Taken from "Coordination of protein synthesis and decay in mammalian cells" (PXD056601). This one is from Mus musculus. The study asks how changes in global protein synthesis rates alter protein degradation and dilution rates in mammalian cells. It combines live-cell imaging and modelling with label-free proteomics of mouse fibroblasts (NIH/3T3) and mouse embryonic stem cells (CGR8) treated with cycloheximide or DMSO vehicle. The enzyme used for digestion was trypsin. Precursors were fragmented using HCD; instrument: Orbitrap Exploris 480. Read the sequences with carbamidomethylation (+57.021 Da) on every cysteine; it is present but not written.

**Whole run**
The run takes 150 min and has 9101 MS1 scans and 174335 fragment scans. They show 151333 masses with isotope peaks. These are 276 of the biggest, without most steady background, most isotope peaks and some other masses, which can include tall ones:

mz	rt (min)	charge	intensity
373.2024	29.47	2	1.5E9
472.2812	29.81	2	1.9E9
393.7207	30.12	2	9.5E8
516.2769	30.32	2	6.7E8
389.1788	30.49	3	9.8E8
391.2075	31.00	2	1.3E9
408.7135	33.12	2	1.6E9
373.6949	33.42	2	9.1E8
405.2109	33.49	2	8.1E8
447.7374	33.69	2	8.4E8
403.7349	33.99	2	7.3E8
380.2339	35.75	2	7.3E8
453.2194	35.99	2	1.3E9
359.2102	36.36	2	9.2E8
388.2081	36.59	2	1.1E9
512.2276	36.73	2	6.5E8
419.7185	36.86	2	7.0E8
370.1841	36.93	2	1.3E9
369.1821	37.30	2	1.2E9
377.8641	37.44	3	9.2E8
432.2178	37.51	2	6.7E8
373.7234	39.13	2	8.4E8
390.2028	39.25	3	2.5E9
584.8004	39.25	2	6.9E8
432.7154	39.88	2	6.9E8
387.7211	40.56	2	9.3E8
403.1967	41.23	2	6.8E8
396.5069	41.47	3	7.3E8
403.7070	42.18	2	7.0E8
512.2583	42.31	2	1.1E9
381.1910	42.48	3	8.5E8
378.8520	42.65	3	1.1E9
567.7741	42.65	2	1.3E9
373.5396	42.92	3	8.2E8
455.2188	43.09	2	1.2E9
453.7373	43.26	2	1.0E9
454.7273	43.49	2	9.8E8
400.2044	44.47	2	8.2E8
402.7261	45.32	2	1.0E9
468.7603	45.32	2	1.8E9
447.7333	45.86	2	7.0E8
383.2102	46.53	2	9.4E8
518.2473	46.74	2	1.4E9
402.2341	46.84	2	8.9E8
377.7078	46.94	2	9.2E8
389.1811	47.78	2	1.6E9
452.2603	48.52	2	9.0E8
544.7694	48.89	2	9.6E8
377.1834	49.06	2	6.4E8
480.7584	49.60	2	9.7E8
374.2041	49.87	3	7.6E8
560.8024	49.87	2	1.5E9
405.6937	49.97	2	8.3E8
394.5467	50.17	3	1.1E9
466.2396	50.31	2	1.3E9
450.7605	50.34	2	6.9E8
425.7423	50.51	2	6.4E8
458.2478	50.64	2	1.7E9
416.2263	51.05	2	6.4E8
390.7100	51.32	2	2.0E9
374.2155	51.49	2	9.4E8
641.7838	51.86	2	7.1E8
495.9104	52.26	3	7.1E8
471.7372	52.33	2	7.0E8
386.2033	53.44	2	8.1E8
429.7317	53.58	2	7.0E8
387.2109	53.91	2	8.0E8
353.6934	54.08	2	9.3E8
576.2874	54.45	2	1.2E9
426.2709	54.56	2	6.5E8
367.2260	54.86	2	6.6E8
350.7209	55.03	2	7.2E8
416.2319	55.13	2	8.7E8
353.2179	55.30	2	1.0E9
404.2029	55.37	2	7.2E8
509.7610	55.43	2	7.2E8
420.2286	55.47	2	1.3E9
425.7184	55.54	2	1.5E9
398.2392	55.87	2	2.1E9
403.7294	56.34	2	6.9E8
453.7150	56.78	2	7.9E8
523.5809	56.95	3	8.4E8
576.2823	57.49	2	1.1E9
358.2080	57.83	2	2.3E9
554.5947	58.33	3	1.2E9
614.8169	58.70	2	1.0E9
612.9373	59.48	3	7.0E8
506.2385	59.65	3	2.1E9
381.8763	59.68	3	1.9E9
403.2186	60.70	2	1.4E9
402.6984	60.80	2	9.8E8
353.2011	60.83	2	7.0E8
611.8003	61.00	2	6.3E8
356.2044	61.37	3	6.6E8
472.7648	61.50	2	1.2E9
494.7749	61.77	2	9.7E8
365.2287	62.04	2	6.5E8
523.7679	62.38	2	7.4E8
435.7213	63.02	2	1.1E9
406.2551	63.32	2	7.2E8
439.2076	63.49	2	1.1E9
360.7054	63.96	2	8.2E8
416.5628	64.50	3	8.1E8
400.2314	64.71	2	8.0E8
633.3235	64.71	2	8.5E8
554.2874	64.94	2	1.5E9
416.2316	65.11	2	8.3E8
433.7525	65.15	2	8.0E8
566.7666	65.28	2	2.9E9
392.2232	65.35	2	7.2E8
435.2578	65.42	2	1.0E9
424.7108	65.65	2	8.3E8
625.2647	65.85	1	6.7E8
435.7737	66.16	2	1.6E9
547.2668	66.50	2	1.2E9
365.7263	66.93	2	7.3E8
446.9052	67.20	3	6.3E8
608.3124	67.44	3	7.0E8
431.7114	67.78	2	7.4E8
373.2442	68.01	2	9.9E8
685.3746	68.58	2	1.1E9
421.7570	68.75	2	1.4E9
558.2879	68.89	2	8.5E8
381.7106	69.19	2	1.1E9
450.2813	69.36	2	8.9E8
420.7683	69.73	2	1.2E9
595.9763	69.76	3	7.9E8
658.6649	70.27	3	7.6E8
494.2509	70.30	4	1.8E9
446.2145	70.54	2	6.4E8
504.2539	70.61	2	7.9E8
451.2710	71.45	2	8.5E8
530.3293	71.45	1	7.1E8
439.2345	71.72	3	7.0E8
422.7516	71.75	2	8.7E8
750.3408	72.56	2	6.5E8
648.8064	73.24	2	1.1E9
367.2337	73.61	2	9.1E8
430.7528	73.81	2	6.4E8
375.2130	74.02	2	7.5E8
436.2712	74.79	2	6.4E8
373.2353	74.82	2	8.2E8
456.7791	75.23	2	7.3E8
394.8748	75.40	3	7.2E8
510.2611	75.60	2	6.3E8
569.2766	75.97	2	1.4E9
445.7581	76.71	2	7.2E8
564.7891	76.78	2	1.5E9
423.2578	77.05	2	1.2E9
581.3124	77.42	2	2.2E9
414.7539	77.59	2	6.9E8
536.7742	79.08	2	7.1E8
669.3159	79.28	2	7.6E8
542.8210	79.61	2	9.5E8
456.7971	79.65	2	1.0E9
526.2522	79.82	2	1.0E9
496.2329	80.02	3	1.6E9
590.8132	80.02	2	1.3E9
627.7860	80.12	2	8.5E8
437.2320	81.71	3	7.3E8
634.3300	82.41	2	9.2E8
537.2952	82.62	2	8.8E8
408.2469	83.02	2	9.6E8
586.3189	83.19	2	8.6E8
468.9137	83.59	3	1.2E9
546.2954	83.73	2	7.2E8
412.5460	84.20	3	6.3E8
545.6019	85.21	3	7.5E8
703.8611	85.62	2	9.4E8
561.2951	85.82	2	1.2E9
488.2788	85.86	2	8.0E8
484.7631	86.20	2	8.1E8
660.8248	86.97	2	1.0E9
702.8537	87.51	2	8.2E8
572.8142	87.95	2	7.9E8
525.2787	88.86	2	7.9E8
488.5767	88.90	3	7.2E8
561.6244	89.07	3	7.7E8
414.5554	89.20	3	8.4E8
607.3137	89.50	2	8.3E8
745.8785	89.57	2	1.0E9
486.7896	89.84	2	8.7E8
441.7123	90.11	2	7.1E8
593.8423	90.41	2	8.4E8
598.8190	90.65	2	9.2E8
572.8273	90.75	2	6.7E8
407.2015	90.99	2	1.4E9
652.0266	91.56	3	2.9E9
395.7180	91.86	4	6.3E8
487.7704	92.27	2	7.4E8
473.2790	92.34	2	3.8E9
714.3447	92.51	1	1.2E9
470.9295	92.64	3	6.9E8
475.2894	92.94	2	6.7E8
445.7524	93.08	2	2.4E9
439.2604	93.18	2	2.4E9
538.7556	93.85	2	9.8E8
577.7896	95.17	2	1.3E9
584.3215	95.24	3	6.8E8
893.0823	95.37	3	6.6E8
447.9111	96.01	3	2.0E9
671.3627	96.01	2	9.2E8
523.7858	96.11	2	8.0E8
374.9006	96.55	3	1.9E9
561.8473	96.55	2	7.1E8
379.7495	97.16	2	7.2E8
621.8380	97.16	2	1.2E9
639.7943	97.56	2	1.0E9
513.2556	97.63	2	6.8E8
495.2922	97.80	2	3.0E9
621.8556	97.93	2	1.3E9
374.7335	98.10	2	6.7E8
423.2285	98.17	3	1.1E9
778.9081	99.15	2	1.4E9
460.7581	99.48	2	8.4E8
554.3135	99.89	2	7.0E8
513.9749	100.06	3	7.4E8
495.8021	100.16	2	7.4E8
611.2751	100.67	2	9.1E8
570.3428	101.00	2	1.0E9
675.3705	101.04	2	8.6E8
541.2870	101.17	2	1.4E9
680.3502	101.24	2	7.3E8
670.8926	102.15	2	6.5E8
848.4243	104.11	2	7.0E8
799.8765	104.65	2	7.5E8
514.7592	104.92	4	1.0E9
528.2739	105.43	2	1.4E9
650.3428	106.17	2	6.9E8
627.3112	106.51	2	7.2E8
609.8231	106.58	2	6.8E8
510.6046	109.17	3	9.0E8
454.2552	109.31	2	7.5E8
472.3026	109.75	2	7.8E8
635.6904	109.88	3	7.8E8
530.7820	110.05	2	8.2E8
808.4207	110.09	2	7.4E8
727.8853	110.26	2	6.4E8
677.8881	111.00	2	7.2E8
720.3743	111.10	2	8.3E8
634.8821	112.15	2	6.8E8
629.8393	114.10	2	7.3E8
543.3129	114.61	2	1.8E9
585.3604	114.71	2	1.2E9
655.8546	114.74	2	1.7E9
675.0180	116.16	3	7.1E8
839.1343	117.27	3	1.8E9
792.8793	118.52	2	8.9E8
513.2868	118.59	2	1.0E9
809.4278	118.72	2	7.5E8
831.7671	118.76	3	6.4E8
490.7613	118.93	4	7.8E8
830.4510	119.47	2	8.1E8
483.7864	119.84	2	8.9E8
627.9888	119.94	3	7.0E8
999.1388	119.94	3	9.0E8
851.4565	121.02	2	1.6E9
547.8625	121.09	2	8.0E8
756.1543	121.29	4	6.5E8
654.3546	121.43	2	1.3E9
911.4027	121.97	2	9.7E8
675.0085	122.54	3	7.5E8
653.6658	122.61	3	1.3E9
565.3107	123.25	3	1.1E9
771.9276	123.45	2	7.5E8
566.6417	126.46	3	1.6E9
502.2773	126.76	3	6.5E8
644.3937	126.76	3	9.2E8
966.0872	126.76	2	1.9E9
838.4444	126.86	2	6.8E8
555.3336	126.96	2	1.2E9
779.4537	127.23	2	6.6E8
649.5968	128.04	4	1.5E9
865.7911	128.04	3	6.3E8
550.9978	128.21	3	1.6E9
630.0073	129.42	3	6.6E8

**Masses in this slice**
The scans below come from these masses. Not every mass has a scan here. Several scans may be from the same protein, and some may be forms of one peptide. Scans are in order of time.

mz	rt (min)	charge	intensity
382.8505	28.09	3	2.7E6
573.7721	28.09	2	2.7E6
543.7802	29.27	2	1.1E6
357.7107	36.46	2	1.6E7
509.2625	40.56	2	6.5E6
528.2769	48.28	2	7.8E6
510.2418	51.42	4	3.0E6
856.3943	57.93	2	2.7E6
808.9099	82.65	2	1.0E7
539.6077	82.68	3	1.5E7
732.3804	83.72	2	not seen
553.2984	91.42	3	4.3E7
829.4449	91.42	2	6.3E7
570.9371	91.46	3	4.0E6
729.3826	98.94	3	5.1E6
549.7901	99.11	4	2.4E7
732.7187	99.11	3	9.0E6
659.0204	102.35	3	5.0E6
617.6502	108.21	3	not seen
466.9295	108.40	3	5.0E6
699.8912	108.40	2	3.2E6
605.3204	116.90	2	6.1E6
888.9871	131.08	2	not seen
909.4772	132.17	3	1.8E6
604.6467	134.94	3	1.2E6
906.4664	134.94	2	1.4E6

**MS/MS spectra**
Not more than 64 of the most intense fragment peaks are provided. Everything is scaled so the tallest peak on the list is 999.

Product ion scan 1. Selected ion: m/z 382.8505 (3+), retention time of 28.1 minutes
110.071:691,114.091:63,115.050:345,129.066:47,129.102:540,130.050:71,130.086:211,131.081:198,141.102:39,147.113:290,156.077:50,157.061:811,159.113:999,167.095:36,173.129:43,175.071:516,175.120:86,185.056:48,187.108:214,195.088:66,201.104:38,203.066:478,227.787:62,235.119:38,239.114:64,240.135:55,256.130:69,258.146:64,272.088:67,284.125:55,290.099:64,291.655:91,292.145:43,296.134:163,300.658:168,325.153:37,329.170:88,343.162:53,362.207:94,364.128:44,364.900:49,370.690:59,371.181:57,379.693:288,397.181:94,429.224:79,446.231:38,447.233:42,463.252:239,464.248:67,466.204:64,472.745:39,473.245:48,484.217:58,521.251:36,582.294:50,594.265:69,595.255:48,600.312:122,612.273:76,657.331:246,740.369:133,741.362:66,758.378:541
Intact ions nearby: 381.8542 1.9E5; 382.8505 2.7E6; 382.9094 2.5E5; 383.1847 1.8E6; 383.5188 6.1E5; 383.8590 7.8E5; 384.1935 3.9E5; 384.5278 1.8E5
What each peak is:
- 159.113: int. SV-CO
- 110.071: Imm-H
- 758.378: y(7)
- 129.102: y(1)-H2O
- 175.071: a(2)
- 203.066: b(2)
- 147.113: y(1)
- 379.693: y(7) 2+
- 657.331: y(6)
- 463.252: y(4)
- 187.108: int. SV
- 130.086: y(1)-NH3
- 300.658: y(5) 2+
- 296.134: int. TGH
- 740.369: y(7)-H2O
- 600.312: y(5)
- 397.181: int. TGHT
- 362.207: y(3)
- 291.655: y(5)-H2O 2+
- 329.170: y(6) 2+
- 429.224: y(8) 2+
- 272.088: b(3)-H2O
- 195.088: int. GH
- 239.114: int. HT
- 258.146: y(2)-NH3
- 290.099: b(3)
- 370.690: y(7)-H2O 2+
- 371.181: y(7)-NH3 2+
- 582.294: y(5)-H2O
- 185.056: b(2)-H2O
- 292.145: y(5)-NH3 2+
- 472.745: y(9) 2+
- 521.251: y(10)-H2O 2+
First choice: SDSVTGHTSQK
Chance of being right: 99%

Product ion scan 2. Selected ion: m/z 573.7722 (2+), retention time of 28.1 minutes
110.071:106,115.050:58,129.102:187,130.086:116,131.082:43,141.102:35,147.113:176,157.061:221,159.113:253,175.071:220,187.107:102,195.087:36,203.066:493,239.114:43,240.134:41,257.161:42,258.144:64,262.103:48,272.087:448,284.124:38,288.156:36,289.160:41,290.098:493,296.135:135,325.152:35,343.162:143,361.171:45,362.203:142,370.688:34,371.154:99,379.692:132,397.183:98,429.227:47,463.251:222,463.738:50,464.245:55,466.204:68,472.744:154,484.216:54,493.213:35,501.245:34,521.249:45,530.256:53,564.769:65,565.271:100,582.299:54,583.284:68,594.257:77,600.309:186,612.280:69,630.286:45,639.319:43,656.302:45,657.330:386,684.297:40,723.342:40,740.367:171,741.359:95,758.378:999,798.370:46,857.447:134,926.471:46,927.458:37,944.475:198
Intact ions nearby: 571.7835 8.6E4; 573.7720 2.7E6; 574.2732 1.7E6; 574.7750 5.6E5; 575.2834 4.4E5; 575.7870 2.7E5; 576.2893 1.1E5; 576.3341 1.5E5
Same neutral mass as scan 1, at another charge and at about the same time. Recurring here: that scan's y(3), y(4), y(5), y(6), y(7), y(7) 2+, y(8) 2+ and y(9) 2+.
What each peak is:
- 758.378: y(7)
- 203.066: b(2)
- 290.098: b(3)
- 272.087: b(3)-H2O
- 657.330: y(6)
- 159.113: int. SV-CO
- 463.251: y(4)
- 175.071: a(2)
- 944.475: y(9)
- 129.102: y(1)-H2O
- 600.309: y(5)
- 147.113: y(1)
- 740.367: y(7)-H2O
- 472.744: y(9) 2+
- 362.203: y(3)
- 296.135: int. TGH
- 857.447: y(8)
- 379.692: y(7) 2+
- 130.086: y(1)-NH3
- 110.071: Imm-H
- 187.107: int. SV
- 371.154: b(4)-H2O
- 397.183: int. TGHT
- 741.359: y(7)-NH3
- 583.284: y(5)-NH3
- 564.769: parent-H2O 2+
- 258.144: y(2)-NH3
- 582.299: y(5)-H2O
- 530.256: y(10) 2+
- 463.738: y(9)-H2O 2+
- 262.103: a(3)
- 429.227: y(8) 2+
- 926.471: y(9)-H2O
- 656.302: a(7)
- 521.249: y(10)-H2O 2+
- 239.114: int. HT
- 639.319: y(6)-H2O
- 257.161: y(2)-H2O
- 684.297: b(7)
- 927.458: y(9)-NH3
- 195.087: int. GH
- 288.156: int. SVT
- 370.688: y(7)-H2O 2+
First choice: SDSVTGHTSQK
Chance of being right: 99%

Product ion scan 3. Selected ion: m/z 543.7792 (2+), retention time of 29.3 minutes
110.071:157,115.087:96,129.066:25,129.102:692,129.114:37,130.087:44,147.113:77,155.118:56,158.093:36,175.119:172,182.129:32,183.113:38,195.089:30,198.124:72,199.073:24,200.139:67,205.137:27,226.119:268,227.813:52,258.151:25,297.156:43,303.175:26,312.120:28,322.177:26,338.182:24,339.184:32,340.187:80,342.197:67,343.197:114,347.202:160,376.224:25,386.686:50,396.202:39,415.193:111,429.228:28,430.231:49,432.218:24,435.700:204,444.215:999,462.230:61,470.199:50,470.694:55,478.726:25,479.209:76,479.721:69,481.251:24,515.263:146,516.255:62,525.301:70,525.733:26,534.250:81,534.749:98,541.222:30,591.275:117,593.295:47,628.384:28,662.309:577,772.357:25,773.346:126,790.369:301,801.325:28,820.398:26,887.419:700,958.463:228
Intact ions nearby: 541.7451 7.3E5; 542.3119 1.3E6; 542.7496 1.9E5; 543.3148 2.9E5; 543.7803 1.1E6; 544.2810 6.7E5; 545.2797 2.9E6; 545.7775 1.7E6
What each peak is:
- 444.215: y(8) 2+
- 887.419: y(8)
- 662.309: y(6)
- 790.369: y(7)
- 226.119: int. PQ
- 958.463: y(9)
- 435.700: y(8)-NH3 2+
- 175.119: y(1)
- 347.202: y(3)
- 773.346: y(7)-NH3
- 591.275: y(5)
- 198.124: int. PQ-CO
- 200.139: b(2)
- 462.230: y(4)
- 386.686: y(7)-H2O 2+
- 297.156: int. APQ
- 183.113: b(2)-NH3
- 129.114: Imm-R
- 158.093: y(1)-NH3
- 182.129: b(2)-H2O
- 541.222: int. PQAED
- 772.357: y(7)-H2O
First choice: KAPQAEDTAR
Chance of being right: 99%

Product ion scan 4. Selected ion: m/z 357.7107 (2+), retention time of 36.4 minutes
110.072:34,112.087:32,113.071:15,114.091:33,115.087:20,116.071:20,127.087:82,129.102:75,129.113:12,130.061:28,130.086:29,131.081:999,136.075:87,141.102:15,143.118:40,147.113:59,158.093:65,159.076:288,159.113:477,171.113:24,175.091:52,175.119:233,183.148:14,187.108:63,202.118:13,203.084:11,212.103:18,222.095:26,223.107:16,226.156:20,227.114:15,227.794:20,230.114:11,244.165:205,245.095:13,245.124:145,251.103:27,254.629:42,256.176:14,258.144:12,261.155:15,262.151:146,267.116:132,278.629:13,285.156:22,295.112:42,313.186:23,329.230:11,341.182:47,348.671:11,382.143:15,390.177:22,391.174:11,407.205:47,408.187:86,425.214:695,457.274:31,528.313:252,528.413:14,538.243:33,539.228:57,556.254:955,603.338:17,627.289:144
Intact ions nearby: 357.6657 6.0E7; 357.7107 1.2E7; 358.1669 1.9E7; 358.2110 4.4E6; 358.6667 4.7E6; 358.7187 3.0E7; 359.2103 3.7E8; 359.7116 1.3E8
What each peak is:
- 159.113: a(2)
- 528.313: y(5)
- 244.165: y(2)
- 129.102: y(1)-H2O
- 187.108: b(2)
- 147.113: y(1)
- 341.182: y(3)-NH3
- 457.274: y(4)
- 130.086: y(1)-NH3
- 226.156: y(2)-H2O
- 258.144: b(3)
First choice: SVAVNPK
Chance of being right: 75%
Other contenders: other [25%]

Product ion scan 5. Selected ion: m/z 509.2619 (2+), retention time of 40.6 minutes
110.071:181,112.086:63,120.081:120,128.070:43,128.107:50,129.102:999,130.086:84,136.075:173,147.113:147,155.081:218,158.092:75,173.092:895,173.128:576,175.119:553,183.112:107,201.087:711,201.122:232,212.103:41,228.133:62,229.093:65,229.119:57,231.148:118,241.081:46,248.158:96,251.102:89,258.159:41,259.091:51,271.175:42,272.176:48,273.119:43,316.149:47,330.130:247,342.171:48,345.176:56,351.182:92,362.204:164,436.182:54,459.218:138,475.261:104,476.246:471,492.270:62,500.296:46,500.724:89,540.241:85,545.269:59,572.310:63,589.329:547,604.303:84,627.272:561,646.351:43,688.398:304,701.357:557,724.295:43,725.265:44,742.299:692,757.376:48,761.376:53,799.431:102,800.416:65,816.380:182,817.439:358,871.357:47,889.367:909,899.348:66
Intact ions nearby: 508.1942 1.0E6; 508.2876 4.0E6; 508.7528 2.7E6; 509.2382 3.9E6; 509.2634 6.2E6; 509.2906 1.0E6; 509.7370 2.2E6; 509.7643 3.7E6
What each peak is:
- 129.102: y(1)-H2O
- 173.092: a(2)
- 201.087: b(2)
- 589.329: y(5)
- 476.246: y(4)
- 817.439: y(7)
- 688.398: y(6)
- 330.130: b(3)
- 362.204: y(3)
- 147.113: y(1)
- 459.218: y(4)-NH3
- 799.431: y(7)-H2O
- 248.158: y(2)
- 130.086: y(1)-NH3
- 800.416: y(7)-NH3
- 345.176: y(3)-NH3
First choice: AEEVINNTK
Chance of being right: 99%
Probably co-isolated: TVDPETQAR, charge 2, m/z 508.75; its peaks: y(1) 175.119, b(2) 201.122, b(3) 316.149, y(4) 475.261, y(5) 604.303, y(6) 701.357, y(7) 816.380

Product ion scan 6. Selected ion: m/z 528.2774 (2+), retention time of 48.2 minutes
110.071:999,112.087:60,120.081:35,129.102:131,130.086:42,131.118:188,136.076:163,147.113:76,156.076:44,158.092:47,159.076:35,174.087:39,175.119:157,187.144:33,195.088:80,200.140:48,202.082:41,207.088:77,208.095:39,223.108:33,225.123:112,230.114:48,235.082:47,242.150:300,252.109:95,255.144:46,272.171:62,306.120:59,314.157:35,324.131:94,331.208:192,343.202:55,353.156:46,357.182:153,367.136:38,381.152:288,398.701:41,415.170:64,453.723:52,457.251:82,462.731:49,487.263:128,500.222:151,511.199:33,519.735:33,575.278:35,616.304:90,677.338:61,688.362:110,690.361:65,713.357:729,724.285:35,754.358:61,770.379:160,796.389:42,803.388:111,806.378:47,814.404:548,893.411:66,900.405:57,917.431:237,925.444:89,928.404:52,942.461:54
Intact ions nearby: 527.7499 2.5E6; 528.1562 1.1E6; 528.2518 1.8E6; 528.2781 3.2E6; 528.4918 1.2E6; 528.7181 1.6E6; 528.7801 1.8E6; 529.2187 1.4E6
What each peak is:
- 713.357: y(6)
- 814.404: y(7)
- 242.150: b(2)
- 175.119: y(1)
- 357.182: y(6) 2+
- 487.263: y(4)
- 225.123: b(2)-NH3
- 616.304: y(5)
- 925.444: y(8)-NH3
- 272.171: y(2)
- 112.087: Imm-R-NH3
- 942.461: y(8)
- 462.731: y(8)-H2O 2+
- 158.092: y(1)-NH3
- 255.144: y(2)-NH3
- 796.389: y(7)-H2O
- 398.701: y(7)-H2O 2+
First choice: IQTPENTPR
Chance of being right: 99%
Probably co-isolated: HNDLEDVGR, charge 2, m/z 527.75; its peaks: b(2) 252.109, y(3) 331.208, b(3) 367.136, y(5) 575.278, y(6) 688.362, b(6) 724.285, y(7) 803.388, y(8) 917.431

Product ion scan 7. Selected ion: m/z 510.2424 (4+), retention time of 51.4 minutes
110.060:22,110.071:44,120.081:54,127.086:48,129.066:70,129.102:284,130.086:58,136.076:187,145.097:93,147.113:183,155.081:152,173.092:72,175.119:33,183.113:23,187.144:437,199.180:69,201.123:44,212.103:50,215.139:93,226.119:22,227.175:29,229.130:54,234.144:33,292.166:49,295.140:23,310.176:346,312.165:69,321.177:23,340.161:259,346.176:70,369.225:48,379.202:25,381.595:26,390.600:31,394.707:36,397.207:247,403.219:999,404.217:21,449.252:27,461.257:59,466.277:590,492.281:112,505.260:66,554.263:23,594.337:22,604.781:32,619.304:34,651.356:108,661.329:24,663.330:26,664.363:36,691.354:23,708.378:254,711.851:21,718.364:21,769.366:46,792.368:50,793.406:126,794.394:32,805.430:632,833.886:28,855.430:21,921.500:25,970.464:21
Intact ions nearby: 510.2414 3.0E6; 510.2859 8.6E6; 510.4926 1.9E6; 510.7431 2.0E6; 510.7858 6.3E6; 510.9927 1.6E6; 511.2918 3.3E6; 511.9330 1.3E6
What each peak is:
- 129.102: y(1)-H2O
- 147.113: y(1)
- 155.081: b(2)-H2O
- 145.097: a(2)
- 173.092: b(2)
- 505.260: y(5)
- 130.086: y(1)-NH3
- 769.366: y(14) 2+
- 110.071: Imm-H
- 619.304: y(6)
- 234.144: y(2)
- 604.781: y(11) 2+
- 833.886: y(15) 2+
- 661.329: y(12) 2+
- 321.177: y(3)
- 554.263: y(10) 2+
- 226.119: b(3)-H2O
- 855.430: y(8)
- 718.364: y(7)
- 970.464: y(9)
- 711.851: y(13) 2+
First choice: ATAGAEDTLTHDHVNPSSSK
Chance of being right: 90%

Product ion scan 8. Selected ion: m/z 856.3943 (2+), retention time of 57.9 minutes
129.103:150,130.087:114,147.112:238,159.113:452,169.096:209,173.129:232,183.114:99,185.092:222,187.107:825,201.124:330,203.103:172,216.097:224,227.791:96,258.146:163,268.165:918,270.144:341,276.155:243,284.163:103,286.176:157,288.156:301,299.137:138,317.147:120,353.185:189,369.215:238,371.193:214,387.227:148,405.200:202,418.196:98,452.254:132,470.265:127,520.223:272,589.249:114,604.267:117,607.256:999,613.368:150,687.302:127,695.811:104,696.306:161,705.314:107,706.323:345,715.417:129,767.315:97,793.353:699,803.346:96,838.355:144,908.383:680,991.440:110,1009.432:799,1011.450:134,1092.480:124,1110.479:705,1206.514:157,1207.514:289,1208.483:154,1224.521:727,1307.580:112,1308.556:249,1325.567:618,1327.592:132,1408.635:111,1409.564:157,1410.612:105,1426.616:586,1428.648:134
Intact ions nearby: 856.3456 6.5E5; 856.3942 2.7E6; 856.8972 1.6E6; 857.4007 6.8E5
What each peak is:
- 607.256: y(5)
- 268.165: b(3)-H2O
- 187.107: b(2)
- 1009.432: y(9)
- 1224.521: y(11)
- 1110.479: y(10)
- 793.353: y(7)
- 908.383: y(8)
- 1325.567: y(12)
- 1426.616: y(13)
- 159.113: a(2)
- 706.323: y(6)
- 270.144: int. SVT-H2O
- 201.124: int. VT
- 288.156: int. SVT
- 520.223: y(4)
- 276.155: y(2)
- 369.215: b(4)-H2O
- 147.112: y(1)
- 173.129: int. VT-CO
- 216.097: int. TN
- 185.092: int. TT-H2O
- 169.096: b(2)-H2O
- 405.200: y(3)
- 203.103: int. TT
- 258.146: y(2)-H2O
- 286.176: b(3)
- 1206.514: y(11)-H2O
- 129.103: y(1)-H2O
- 387.227: b(4)
- 470.265: b(5)-H2O
- 317.147: int. TTN
- 130.087: y(1)-NH3
- 589.249: y(5)-H2O
- 183.114: int. VT-H2O
First choice: VSVTTNTTDSVSDEEK
Chance of being right: 99%

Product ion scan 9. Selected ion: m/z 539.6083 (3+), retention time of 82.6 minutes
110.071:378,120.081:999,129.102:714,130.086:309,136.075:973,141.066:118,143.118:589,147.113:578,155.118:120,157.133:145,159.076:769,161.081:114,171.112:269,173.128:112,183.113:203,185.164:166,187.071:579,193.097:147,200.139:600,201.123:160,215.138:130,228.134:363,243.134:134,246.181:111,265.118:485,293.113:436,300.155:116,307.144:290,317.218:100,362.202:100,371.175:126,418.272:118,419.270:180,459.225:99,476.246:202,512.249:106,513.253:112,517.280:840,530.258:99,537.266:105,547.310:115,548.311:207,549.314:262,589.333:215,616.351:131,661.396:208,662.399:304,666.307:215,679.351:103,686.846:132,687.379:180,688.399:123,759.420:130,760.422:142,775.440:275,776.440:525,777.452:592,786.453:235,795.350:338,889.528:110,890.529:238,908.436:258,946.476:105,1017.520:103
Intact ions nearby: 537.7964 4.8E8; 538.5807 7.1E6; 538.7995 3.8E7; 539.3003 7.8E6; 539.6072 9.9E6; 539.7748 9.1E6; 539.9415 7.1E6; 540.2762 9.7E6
Against scan 5, the neutral mass is about 599.29 Da heavier. Shared peaks include that scan's y(1), y(3), y(4), y(5) and y(6).
What each peak is:
- 129.102: y(1)-H2O
- 200.139: a(2)
- 147.113: y(1)
- 228.134: b(2)
- 130.086: y(1)-NH3
- 589.333: y(5)
- 476.246: y(4)
- 688.399: y(6)
- 946.476: y(8)
- 1017.520: y(9)
- 362.202: y(3)
First choice: NIEDKAEEVINNTK
Chance of being right: 99%
Probably co-isolated: GLLEEDFQK, charge 2, m/z 539.77; its peaks: b(2) 171.112, y(4) 537.266, y(5) 666.307, y(6) 795.350, y(7) 908.436

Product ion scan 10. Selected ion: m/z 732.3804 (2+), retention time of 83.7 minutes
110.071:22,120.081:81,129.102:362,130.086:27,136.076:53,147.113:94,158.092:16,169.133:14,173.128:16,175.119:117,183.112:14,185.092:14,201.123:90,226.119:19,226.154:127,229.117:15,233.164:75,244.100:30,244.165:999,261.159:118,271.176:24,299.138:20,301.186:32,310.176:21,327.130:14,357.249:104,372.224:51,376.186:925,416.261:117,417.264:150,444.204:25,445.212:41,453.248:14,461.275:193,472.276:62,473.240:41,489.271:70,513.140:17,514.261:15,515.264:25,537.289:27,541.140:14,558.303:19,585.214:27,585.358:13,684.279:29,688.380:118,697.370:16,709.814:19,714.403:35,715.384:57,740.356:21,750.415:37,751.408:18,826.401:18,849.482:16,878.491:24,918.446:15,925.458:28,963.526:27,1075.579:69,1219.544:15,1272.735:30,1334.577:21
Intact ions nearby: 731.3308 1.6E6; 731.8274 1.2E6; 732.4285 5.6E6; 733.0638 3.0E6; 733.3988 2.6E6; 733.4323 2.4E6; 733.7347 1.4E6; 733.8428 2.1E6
What each peak is:
- 129.102: y(1)-H2O
- 147.113: y(1)
- 1075.579: y(10)
- 136.076: Imm-Y
- 130.086: y(1)-NH3
- 310.176: y(2)
- 751.408: y(7)
First choice: EMKPNLGAIAEYK
Chance of being right: 70%
Other contenders: other [30%]
Probably co-isolated: LKPDEGGEVPVLNVSYKPQK, charge 3, m/z 733.07; its peaks: y(3) 372.224, y(6) 750.415, y(7) 849.482, b(9) 925.458, y(8) 963.526, y(11) 1272.735

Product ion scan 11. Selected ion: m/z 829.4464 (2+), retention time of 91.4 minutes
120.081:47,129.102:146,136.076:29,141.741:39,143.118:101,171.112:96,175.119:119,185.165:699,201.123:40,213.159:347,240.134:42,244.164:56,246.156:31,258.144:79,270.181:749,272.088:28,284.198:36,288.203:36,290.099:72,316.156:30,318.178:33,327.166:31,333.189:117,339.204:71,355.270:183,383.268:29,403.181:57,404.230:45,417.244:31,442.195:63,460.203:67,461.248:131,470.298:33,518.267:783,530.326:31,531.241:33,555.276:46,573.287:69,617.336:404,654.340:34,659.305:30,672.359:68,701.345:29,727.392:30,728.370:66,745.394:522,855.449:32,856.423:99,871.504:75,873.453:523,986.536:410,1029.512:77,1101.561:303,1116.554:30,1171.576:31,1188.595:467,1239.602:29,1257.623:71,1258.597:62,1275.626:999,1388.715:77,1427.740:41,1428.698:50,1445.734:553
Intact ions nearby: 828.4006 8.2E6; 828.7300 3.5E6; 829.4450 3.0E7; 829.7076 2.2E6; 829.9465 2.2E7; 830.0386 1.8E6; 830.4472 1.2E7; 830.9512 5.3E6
What each peak is:
- 1275.626: y(13)
- 518.267: y(6)
- 270.181: b(3)
- 185.165: a(2)
- 1445.734: y(15)
- 873.453: y(9)
- 745.394: y(8)
- 1188.595: y(12)
- 986.536: y(10)
- 617.336: y(7)
- 213.159: b(2)
- 1101.561: y(11)
- 355.270: a(4)
- 461.248: y(5)
- 175.119: y(1)
- 333.189: y(3)
- 143.118: int. IG-CO
- 856.423: y(9)-NH3
- 171.112: int. IG
- 258.144: int. GLS
- 1388.715: y(14)
- 290.099: int. SSD
- 1257.623: y(13)-H2O
- 672.359: b(7)
- 728.370: y(8)-NH3
- 1258.597: y(13)-NH3
- 403.181: int. LSSD
- 1428.698: y(15)-NH3
- 240.134: int. GLS-H2O
- 201.123: int. LS
- 284.198: int. IGL
- 654.340: b(7)-H2O
- 470.298: b(5)
- 855.449: y(9)-H2O
- 246.156: y(2)
- 1171.576: y(12)-NH3
- 383.268: b(4)
- 272.088: int. SSD-H2O
First choice: VIGLSSDLQQVGGASAR
Chance of being right: 99%

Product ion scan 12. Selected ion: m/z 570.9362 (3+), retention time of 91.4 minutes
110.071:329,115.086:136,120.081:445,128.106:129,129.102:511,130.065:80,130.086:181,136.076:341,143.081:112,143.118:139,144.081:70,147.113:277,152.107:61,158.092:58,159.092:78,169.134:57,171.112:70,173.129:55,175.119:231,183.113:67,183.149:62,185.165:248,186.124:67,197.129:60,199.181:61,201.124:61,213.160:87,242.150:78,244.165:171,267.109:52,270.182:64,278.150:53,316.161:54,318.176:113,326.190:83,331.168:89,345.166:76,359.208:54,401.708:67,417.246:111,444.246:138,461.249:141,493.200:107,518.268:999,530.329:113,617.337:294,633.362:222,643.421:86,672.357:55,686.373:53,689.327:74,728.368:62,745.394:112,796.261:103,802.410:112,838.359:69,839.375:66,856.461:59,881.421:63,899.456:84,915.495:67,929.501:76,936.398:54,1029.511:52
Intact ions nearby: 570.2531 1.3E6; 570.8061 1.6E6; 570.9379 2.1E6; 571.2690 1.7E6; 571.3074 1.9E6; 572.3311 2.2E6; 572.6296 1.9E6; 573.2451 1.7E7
Relative to scan 11, the neutral mass is about 52.91 Da heavier. Shared peaks include that scan's b(2), b(3), y(1), y(5), y(6), y(7) and y(8).
What each peak is:
- 518.268: y(6)
- 617.337: y(7)
- 185.165: a(2)
- 175.119: y(1)
- 461.249: y(5)
- 745.394: y(8)
- 213.160: b(2)
- 838.359: b(8)
- 270.182: b(3)
- 728.368: y(8)-NH3
- 158.092: y(1)-NH3
- 316.161: y(3)-NH3
First choice: VIGLSSDLQQVGGASAR and an iron(III) ion in place of three protons (+52.911 Da), position not fixed by the fragments
Chance of being right: 90%

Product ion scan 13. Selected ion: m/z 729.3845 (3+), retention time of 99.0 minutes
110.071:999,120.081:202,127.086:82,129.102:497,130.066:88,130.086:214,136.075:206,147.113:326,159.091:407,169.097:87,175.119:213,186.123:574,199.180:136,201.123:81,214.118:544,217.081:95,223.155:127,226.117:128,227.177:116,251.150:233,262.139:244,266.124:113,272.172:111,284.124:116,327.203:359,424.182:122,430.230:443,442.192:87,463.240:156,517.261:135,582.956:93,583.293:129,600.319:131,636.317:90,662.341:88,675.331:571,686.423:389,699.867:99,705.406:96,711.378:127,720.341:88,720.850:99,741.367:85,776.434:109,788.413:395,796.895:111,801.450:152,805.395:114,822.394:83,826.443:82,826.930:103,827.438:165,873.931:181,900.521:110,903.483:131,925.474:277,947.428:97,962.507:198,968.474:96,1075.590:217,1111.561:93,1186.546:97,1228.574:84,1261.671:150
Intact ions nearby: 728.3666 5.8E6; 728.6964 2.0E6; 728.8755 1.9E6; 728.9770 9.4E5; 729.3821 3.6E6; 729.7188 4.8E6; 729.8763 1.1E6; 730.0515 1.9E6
What each peak is:
- 110.071: Imm-H
- 186.123: a(2)
- 675.331: y(7)
- 214.118: b(2)
- 129.102: y(1)-H2O
- 430.230: y(4)
- 159.091: Imm-W
- 788.413: y(8)
- 327.203: b(3)
- 147.113: y(1)
- 925.474: y(9)
- 262.139: y(2)
- 251.150: int. LH
- 1075.590: b(10)
- 130.086: y(1)-NH3
- 962.507: b(9)
- 873.931: y(16) 2+
- 827.438: b(15)-NH3 2+ isotope
- 463.240: y(9) 2+
- 1261.671: b(11)
- 199.180: int. LL-CO
- 517.261: y(5)
- 223.155: int. LH-CO
- 284.124: int. PAD
- 227.177: int. LL
- 805.395: y(15) 2+
- 266.124: int. HQ
- 796.895: y(15)-NH3 2+
- 776.434: b(7)
- 826.930: b(15)-NH3 2+
- 699.867: b(12) 2+
- 705.406: b(6)
- 1111.561: y(10)
- 169.097: int. PA
- 741.367: y(14) 2+
- 826.443: b(15)-H2O 2+
- 201.123: int. IS
First choice: NVLLHQAGEIWHISASPADK
Chance of being right: 99%

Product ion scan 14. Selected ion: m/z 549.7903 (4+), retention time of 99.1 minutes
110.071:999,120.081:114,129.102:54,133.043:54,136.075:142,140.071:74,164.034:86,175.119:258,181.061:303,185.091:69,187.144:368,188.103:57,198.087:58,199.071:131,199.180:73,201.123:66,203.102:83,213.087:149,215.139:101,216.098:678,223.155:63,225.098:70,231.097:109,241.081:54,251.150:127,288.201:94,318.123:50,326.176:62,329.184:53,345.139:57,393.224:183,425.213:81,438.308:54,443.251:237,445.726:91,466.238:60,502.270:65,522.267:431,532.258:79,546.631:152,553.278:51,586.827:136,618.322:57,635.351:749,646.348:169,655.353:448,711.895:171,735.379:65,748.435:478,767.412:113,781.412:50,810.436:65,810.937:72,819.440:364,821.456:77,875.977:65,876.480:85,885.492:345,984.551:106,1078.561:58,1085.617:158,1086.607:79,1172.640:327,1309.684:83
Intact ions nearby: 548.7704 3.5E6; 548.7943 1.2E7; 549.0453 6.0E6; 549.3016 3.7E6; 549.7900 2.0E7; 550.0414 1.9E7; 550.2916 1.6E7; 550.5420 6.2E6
What each peak is:
- 110.071: Imm-H
- 635.351: y(5)
- 216.098: b(2)
- 748.435: y(6)
- 655.353: y(11) 2+
- 522.267: y(4)
- 187.144: int. TI-CO
- 819.440: y(14) 2+
- 885.492: y(7)
- 1172.640: y(10)
- 175.119: y(1)
- 443.251: y(7) 2+
- 393.224: y(3)
- 711.895: y(12) 2+
- 646.348: y(11)-H2O 2+
- 1085.617: y(9)
- 546.631: y(14) 3+
- 213.087: int. ET-H2O
- 586.827: y(10) 2+
- 199.071: b(2)-NH3
- 251.150: int. LH
- 120.081: Imm-F
- 767.412: y(13)-NH3 2+
- 231.097: int. ET
- 215.139: int. TI
- 876.480: y(15) 2+ isotope
- 203.102: int. ET-CO
- 425.213: int. HSTV
- 810.937: y(14)-H2O 2+ isotope
- 225.098: int. HS
- 201.123: int. IS
- 810.436: y(14)-H2O 2+
- 875.977: y(15) 2+
- 223.155: int. LH-CO
- 466.238: int. SQLH
- 198.087: b(2)-H2O
- 345.139: b(3)
- 188.103: a(2)
- 618.322: y(5)-NH3
- 329.184: int. ISQ
First choice: SQETISQLHSTVHLIEFAR
Chance of being right: 99%

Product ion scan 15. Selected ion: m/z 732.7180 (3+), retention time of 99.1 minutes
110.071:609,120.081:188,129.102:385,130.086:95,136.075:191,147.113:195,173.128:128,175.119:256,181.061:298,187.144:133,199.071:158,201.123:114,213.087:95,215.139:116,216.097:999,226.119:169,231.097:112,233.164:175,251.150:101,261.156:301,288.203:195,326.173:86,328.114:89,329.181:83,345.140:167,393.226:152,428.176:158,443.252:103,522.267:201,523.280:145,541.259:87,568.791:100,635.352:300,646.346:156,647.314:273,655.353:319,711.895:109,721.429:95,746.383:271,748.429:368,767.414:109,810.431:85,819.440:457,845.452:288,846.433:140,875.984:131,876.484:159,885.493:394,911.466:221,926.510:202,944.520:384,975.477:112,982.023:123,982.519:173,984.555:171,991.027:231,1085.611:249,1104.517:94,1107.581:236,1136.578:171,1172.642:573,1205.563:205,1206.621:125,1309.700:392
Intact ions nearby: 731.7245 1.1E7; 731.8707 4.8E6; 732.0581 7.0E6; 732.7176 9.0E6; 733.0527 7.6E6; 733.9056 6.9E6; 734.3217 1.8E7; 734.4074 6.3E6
The same neutral mass as scan 14, in a different charge state and at about the same time. The peaks in common include scan 14's y(7), y(7) 2+, y(9), y(10), y(11) 2+, y(12) 2+, y(14) 2+ and y(15) 2+.
What each peak is:
- 216.097: b(2)
- 110.071: Imm-H
- 1172.642: y(10)
- 819.440: y(14) 2+
- 885.493: y(7)
- 1309.700: y(11)
- 748.429: y(6)
- 655.353: y(11) 2+
- 635.352: y(5)
- 175.119: y(1)
- 1085.611: y(9)
- 991.027: y(17) 2+
- 926.510: y(16) 2+
- 522.267: y(4)
- 120.081: Imm-F
- 982.519: y(17)-NH3 2+
- 984.555: y(8)
- 345.140: b(3)
- 876.484: y(15) 2+ isotope
- 199.071: b(2)-NH3
- 428.176: b(4)-H2O
- 646.346: y(11)-H2O 2+
- 393.226: y(3)
- 187.144: int. TI-CO
- 875.984: y(15) 2+
- 173.128: int. IS-CO
- 982.023: y(17)-H2O 2+
- 215.139: int. TI
- 201.123: int. IS
- 231.097: int. ET
- 767.414: y(13)-NH3 2+
- 711.895: y(12) 2+
- 443.252: y(7) 2+
- 251.150: int. LH
- 213.087: int. ET-H2O
- 328.114: b(3)-NH3
- 541.259: b(5)-H2O
- 810.431: y(14)-H2O 2+
- 329.181: int. ISQ
First choice: SQETISQLHSTVHLIEFAR
Chance of being right: 99%
Probably co-isolated: FLTEELSLDQDR, charge 2, m/z 733.36; its peaks: y(7) 846.433, y(8) 975.477, y(9) 1104.517, y(10) 1205.563

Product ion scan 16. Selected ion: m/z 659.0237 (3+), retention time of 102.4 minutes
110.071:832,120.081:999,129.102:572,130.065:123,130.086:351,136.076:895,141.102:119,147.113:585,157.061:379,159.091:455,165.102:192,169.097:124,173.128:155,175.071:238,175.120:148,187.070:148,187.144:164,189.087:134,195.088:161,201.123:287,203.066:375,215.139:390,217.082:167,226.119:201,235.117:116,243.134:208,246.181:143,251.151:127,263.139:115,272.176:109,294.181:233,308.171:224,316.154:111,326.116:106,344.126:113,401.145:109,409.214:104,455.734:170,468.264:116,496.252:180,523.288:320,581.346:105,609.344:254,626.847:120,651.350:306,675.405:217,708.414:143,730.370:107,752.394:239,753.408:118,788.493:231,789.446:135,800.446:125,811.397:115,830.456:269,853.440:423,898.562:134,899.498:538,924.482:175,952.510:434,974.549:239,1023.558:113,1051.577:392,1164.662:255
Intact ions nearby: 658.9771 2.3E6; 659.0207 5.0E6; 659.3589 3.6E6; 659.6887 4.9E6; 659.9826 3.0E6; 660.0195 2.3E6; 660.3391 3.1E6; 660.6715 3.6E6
What each peak is:
- 136.076: Imm-Y
- 110.071: Imm-H
- 147.113: y(1)
- 129.102: y(1)-H2O
- 952.510: y(9)
- 853.440: y(8)
- 1051.577: y(10)
- 215.139: int. TL
- 203.066: b(2)
- 130.086: y(1)-NH3
- 523.288: y(5)
- 651.350: y(6)
- 201.123: int. IS
- 830.456: y(16) 2+
- 1164.662: y(11)
- 752.394: y(7)
- 175.071: a(2)
- 308.171: int. LGH
- 924.482: b(9)
- 187.144: int. TL-CO
- 195.088: int. GH
- 173.128: int. IS-CO
- 246.181: y(2)
- 189.087: int. ST
- 251.151: int. HL
- 811.397: b(8)
- 263.139: int. YV
- 1023.558: b(10)
- 316.154: b(3)
First choice: SDISTLGHLVVTTQGGYVK
Chance of being right: 99%

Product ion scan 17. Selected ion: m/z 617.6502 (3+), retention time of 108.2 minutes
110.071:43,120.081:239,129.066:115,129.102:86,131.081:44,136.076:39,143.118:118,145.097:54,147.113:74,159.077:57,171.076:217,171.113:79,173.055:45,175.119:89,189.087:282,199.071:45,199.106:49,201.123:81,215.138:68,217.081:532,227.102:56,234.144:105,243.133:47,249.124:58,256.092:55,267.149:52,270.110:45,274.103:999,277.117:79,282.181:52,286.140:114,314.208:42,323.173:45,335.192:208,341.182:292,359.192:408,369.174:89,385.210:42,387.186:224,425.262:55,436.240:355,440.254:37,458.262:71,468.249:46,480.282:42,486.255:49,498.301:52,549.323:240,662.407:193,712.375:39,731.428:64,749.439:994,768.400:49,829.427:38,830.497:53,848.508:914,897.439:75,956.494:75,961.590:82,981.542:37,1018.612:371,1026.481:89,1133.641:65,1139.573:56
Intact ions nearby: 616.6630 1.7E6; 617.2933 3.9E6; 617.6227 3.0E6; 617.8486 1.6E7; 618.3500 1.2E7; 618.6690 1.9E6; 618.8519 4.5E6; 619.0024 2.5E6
What each peak is:
- 217.081: b(2)
- 189.087: a(2)
- 120.081: Imm-F
- 286.140: a(3)
- 175.119: y(1)
- 956.494: y(8)
- 1139.573: b(10)
- 199.071: b(2)-H2O
- 110.071: Imm-H
- 712.375: y(6)
First choice: ESPEIEPLPFTLAHDR
Chance of being right: 85%
Other contenders: other [15%]
Probably co-isolated: TDGLVSLLTTSK, charge 2, m/z 617.85; its peaks: y(1) 147.113, y(2) 234.144, b(3) 274.103, y(3) 335.192, b(4) 387.186, y(4) 436.240, b(5) 486.255, y(5) 549.323, y(6) 662.407, y(7) 749.439, y(8) 848.508, y(9) 961.590, y(10) 1018.612, y(11) 1133.641

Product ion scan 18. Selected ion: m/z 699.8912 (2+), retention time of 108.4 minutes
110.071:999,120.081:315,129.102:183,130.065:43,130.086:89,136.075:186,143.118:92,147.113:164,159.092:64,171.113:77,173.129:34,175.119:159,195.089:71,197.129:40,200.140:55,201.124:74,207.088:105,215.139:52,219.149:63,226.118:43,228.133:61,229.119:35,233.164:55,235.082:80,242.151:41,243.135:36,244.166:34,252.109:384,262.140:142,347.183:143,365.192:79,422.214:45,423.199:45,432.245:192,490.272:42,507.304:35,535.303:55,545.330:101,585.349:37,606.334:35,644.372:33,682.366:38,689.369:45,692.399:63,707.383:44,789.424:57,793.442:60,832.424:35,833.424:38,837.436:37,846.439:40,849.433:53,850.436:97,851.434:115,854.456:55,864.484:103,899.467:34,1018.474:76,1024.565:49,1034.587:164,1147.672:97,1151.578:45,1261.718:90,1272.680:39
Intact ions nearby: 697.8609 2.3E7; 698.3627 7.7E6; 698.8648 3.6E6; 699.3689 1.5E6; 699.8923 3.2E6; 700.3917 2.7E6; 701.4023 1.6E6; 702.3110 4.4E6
What each peak is:
- 110.071: Imm-H
- 252.109: b(2)
- 120.081: Imm-F
- 432.245: y(4)
- 129.102: y(1)-H2O
- 147.113: y(1)
- 1034.587: y(10)
- 347.183: b(3)-H2O
- 262.140: y(2)
- 864.484: y(8)
- 545.330: y(5)
- 1147.672: y(11)
- 143.118: int. IG-CO
- 1261.718: y(12)
- 130.086: y(1)-NH3
- 235.082: b(2)-NH3
- 365.192: b(3)
- 171.113: int. IG
- 201.124: int. LD-CO
- 692.399: y(6)
- 228.133: int. NI
- 793.442: y(7)
- 535.303: b(5)
- 200.140: int. NI-CO
- 854.456: b(8)
- 1024.565: b(10)
- 689.369: b(7)-H2O
- 422.214: b(4)
- 707.383: b(7)
- 242.151: int. GIA
- 606.334: b(6)
- 507.304: a(5)
- 229.119: int. LD
First choice: HNIGIATFIGLDK
Chance of being right: 99%

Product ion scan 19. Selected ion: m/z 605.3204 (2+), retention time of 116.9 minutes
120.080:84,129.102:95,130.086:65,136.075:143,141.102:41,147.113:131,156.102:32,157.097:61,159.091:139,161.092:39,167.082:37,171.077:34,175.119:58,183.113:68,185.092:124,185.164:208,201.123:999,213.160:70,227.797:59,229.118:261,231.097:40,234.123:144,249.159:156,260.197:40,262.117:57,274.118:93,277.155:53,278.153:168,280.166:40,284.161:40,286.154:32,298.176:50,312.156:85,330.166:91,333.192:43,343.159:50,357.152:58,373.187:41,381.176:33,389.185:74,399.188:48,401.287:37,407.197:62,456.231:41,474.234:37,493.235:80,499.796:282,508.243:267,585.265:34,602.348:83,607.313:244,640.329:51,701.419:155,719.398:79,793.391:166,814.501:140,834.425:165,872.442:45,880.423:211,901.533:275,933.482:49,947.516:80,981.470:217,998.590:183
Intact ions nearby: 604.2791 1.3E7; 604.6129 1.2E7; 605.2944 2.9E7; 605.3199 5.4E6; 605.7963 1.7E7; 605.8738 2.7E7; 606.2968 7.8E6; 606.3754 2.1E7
What each peak is:
- 249.159: a(2)
- 136.075: Imm-Y
- 159.091: Imm-W
- 147.113: y(1)
- 129.102: y(1)-H2O
- 130.086: y(1)-NH3
- 277.155: b(2)
- 933.482: y(7)
- 333.192: y(2)
First choice: LYVSWVEWK
Chance of being right: 90%
Probably co-isolated: DLTSWVTEMK, charge 2, m/z 605.29; its peaks: b(2) 229.118, y(2) 278.153, b(3) 330.166, y(3) 407.197, y(4) 508.243, y(5) 607.313, y(6) 793.391, y(7) 880.423, y(8) 981.470

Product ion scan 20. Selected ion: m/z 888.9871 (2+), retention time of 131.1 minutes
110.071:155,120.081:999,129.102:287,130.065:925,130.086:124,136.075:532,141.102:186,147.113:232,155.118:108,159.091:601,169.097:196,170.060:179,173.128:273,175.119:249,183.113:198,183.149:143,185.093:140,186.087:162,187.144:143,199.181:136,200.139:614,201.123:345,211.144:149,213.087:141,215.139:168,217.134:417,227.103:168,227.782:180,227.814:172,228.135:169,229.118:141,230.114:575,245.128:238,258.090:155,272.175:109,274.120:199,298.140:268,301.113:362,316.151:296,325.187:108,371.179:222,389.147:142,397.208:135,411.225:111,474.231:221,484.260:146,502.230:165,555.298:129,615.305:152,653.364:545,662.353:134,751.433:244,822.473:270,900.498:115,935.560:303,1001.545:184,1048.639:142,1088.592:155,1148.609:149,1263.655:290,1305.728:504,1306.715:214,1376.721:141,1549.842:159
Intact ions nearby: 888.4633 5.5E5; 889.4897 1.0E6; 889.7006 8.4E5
What each peak is:
- 120.081: Imm-F
- 200.139: a(2)
- 653.364: y(12) 2+
- 136.075: Imm-Y
- 1305.728: y(12)
- 935.560: y(9)
- 129.102: y(1)-H2O
- 822.473: y(8)
- 751.433: y(7)
- 147.113: y(1)
- 228.135: b(2)
- 186.087: int. AGG
- 1549.842: y(14)
- 484.260: int. PCLL
- 1048.639: y(10)
- 555.298: int. PCLLA
- 130.086: y(1)-NH3
- 411.225: y(3)
- 325.187: b(3)
First choice: NIPFPCLLAGGLLTYK
Chance of being right: 99%

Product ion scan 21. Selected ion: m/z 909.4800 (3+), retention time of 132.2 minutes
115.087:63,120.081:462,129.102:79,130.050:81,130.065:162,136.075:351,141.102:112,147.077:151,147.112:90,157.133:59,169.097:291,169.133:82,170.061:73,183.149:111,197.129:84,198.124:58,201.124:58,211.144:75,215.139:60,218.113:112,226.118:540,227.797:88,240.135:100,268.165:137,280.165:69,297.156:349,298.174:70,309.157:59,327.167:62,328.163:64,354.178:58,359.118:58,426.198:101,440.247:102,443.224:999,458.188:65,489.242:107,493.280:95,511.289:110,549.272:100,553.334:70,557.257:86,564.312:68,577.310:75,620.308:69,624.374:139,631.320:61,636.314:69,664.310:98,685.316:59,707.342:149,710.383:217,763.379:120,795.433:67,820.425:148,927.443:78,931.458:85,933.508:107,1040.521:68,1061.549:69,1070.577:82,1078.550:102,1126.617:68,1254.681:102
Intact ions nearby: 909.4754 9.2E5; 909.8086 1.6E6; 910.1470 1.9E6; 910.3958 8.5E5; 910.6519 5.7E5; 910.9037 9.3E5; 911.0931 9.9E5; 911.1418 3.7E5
What each peak is:
- 707.342: y(6)
- 820.425: y(7)
- 933.508: y(8)
- 549.272: y(4)
- 147.112: y(1)
- 557.257: b(5)
- 129.102: y(1)-H2O
- 927.443: b(8)
- 620.308: y(5)
- 1040.521: b(9)
- 458.188: b(4)
- 685.316: b(6)
- 359.118: b(3)
- 354.178: y(6) 2+
First choice: QDDVVQLELPVTEAQQLLSACIEK
Chance of being right: 90%

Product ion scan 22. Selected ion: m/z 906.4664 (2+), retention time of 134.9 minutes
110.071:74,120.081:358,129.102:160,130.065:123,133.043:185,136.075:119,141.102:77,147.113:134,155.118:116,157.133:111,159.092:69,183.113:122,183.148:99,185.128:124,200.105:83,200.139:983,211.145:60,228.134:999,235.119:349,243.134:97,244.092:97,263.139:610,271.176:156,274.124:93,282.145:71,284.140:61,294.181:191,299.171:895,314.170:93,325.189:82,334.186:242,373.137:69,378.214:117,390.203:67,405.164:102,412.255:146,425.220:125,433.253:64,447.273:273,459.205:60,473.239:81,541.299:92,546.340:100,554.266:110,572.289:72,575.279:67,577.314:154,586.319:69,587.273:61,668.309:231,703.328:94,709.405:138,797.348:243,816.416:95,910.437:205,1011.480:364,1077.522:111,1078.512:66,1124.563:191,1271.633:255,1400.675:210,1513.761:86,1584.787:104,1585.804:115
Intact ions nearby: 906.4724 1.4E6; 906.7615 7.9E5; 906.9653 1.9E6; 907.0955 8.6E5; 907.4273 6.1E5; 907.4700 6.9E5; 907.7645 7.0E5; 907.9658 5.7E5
What each peak is:
- 228.134: b(2)
- 200.139: a(2)
- 299.171: b(3)
- 1011.480: y(8)
- 120.081: Imm-F
- 1271.633: y(10)
- 797.348: y(6)
- 668.309: y(5)
- 1400.675: y(11)
- 910.437: y(7)
- 1124.563: y(9)
- 294.181: y(2)
- 129.102: y(1)-H2O
- 271.176: a(3)
- 412.255: b(4)
- 147.113: y(1)
- 425.220: y(3)
- 185.128: int. IA
- 157.133: int. IA-CO
- 554.266: y(4)
- 1584.787: y(13)
- 243.134: int. IE
- 244.092: int. EN
- 314.170: int. AIE
- 541.299: b(5)
- 1513.761: y(12)
- 282.145: b(3)-NH3
- 373.137: int. ENE
- 390.203: int. IEF
First choice: NIAIEFLTLENEMFK
Chance of being right: 99%

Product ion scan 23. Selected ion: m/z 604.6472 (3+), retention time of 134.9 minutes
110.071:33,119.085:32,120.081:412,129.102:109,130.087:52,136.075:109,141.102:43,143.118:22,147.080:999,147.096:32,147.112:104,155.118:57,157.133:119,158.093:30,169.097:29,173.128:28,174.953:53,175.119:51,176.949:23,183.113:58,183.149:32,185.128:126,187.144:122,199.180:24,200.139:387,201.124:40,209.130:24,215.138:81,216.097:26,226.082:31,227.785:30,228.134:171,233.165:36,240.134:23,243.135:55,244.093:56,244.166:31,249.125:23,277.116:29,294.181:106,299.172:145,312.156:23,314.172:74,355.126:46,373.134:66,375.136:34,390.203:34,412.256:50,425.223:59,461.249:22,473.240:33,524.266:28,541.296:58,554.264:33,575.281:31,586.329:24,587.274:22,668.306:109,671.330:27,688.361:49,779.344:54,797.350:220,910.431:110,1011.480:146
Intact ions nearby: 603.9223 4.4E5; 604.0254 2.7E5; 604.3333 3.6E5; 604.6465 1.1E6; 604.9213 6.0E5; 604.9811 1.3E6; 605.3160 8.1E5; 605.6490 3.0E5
The same neutral mass as scan 22, at another charge and at about the same time. The peaks in common include scan 22's y(1), y(2), y(3), y(4), y(5), y(6), y(7) and y(8).
What each peak is:
- 120.081: Imm-F
- 200.139: a(2)
- 797.350: y(6)
- 228.134: b(2)
- 1011.480: y(8)
- 299.172: b(3)
- 185.128: int. IA
- 187.144: int. LT-CO
- 157.133: int. IA-CO
- 910.431: y(7)
- 668.306: y(5)
- 129.102: y(1)-H2O
- 294.181: y(2)
- 147.112: y(1)
- 215.138: int. LT
- 314.172: int. AIE
- 373.134: int. ENE
- 425.223: y(3)
- 541.296: b(5)
- 244.093: int. EN
- 243.135: int. IE
- 779.344: y(6)-H2O
- 130.087: y(1)-NH3
- 412.256: b(4)
- 688.361: b(6)
- 355.126: int. ENE-H2O
- 390.203: int. IEF
- 554.264: y(4)
- 226.082: int. EN-H2O
- 277.116: int. EF
- 524.266: b(5)-NH3
- 216.097: int. EN-CO
- 249.125: int. EF-CO
First choice: NIAIEFLTLENEMFK
Chance of being right: 99%

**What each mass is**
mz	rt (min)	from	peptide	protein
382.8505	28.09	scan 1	SDSVTGHTSQK	Birc6
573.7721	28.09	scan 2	SDSVTGHTSQK	Birc6
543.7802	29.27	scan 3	KAPQAEDTAR	Mad2l1bp
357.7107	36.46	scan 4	SVAVNPK (uncertain)	Smc4, if the peptide is right
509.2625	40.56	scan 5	AEEVINNTK	Smc4
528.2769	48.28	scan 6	IQTPENTPR	Smc4
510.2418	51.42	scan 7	ATAGAEDTLTHDHVNPSSSK	Birc6
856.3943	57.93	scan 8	VSVTTNTTDSVSDEEK	Birc6
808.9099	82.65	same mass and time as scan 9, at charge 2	NIEDKAEEVINNTK	Smc4
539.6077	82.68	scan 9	NIEDKAEEVINNTK	Smc4
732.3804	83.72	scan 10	EMKPNLGAIAEYK (uncertain)	Smc4, if the peptide is right
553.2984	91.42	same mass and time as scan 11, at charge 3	VIGLSSDLQQVGGASAR	Eif3f
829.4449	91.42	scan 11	VIGLSSDLQQVGGASAR	Eif3f
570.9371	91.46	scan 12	VIGLSSDLQQVGGASAR, carrying an iron(III) ion in place of three protons (+52.911 Da) at an undetermined site	Eif3f
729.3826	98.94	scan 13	NVLLHQAGEIWHISASPADK	Eipr1
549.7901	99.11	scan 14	SQETISQLHSTVHLIEFAR	Plin2
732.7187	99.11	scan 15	SQETISQLHSTVHLIEFAR	Plin2
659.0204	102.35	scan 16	SDISTLGHLVVTTQGGYVK	Birc6
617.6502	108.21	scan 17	ESPEIEPLPFTLAHDR	Birc6
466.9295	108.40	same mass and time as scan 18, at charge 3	HNIGIATFIGLDK	Smc4
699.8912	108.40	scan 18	HNIGIATFIGLDK	Smc4
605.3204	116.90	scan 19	LYVSWVEWK	Plin2
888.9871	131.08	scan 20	NIPFPCLLAGGLLTYK	Birc6
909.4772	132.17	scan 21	QDDVVQLELPVTEAQQLLSACIEK	Birc6
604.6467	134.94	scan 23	NIAIEFLTLENEMFK	Smc4
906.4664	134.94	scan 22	NIAIEFLTLENEMFK	Smc4

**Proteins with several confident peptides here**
- Scans 1, 2, 7, 8, 16, 17, 20 and 21: 7 peptides of Dual E2 ubiquitin-conjugating enzyme/E3 ubiquitin-protein ligase BIRC6 (Birc6, O88738). These scans cover residues 160-183, 491-501, 564-579, 899-917, 2335-2350, 2967-2982 and 4855-4874 of its 4882 residues.
- Scans 5, 6, 9, 18, 22 and 23: 5 peptides of Structural maintenance of chromosomes protein 4 (Smc4, Q8CG47). These scans cover residues 301-315, 659-671, 682-690 and 962-975 of its 1286 residues. Scans 4 and 10 may belong here too.
- Scans 14, 15 and 19: 2 peptides of Perilipin-2 (Plin2, P43883). These scans cover residues 244-262 and 279-287 of its 425 residues.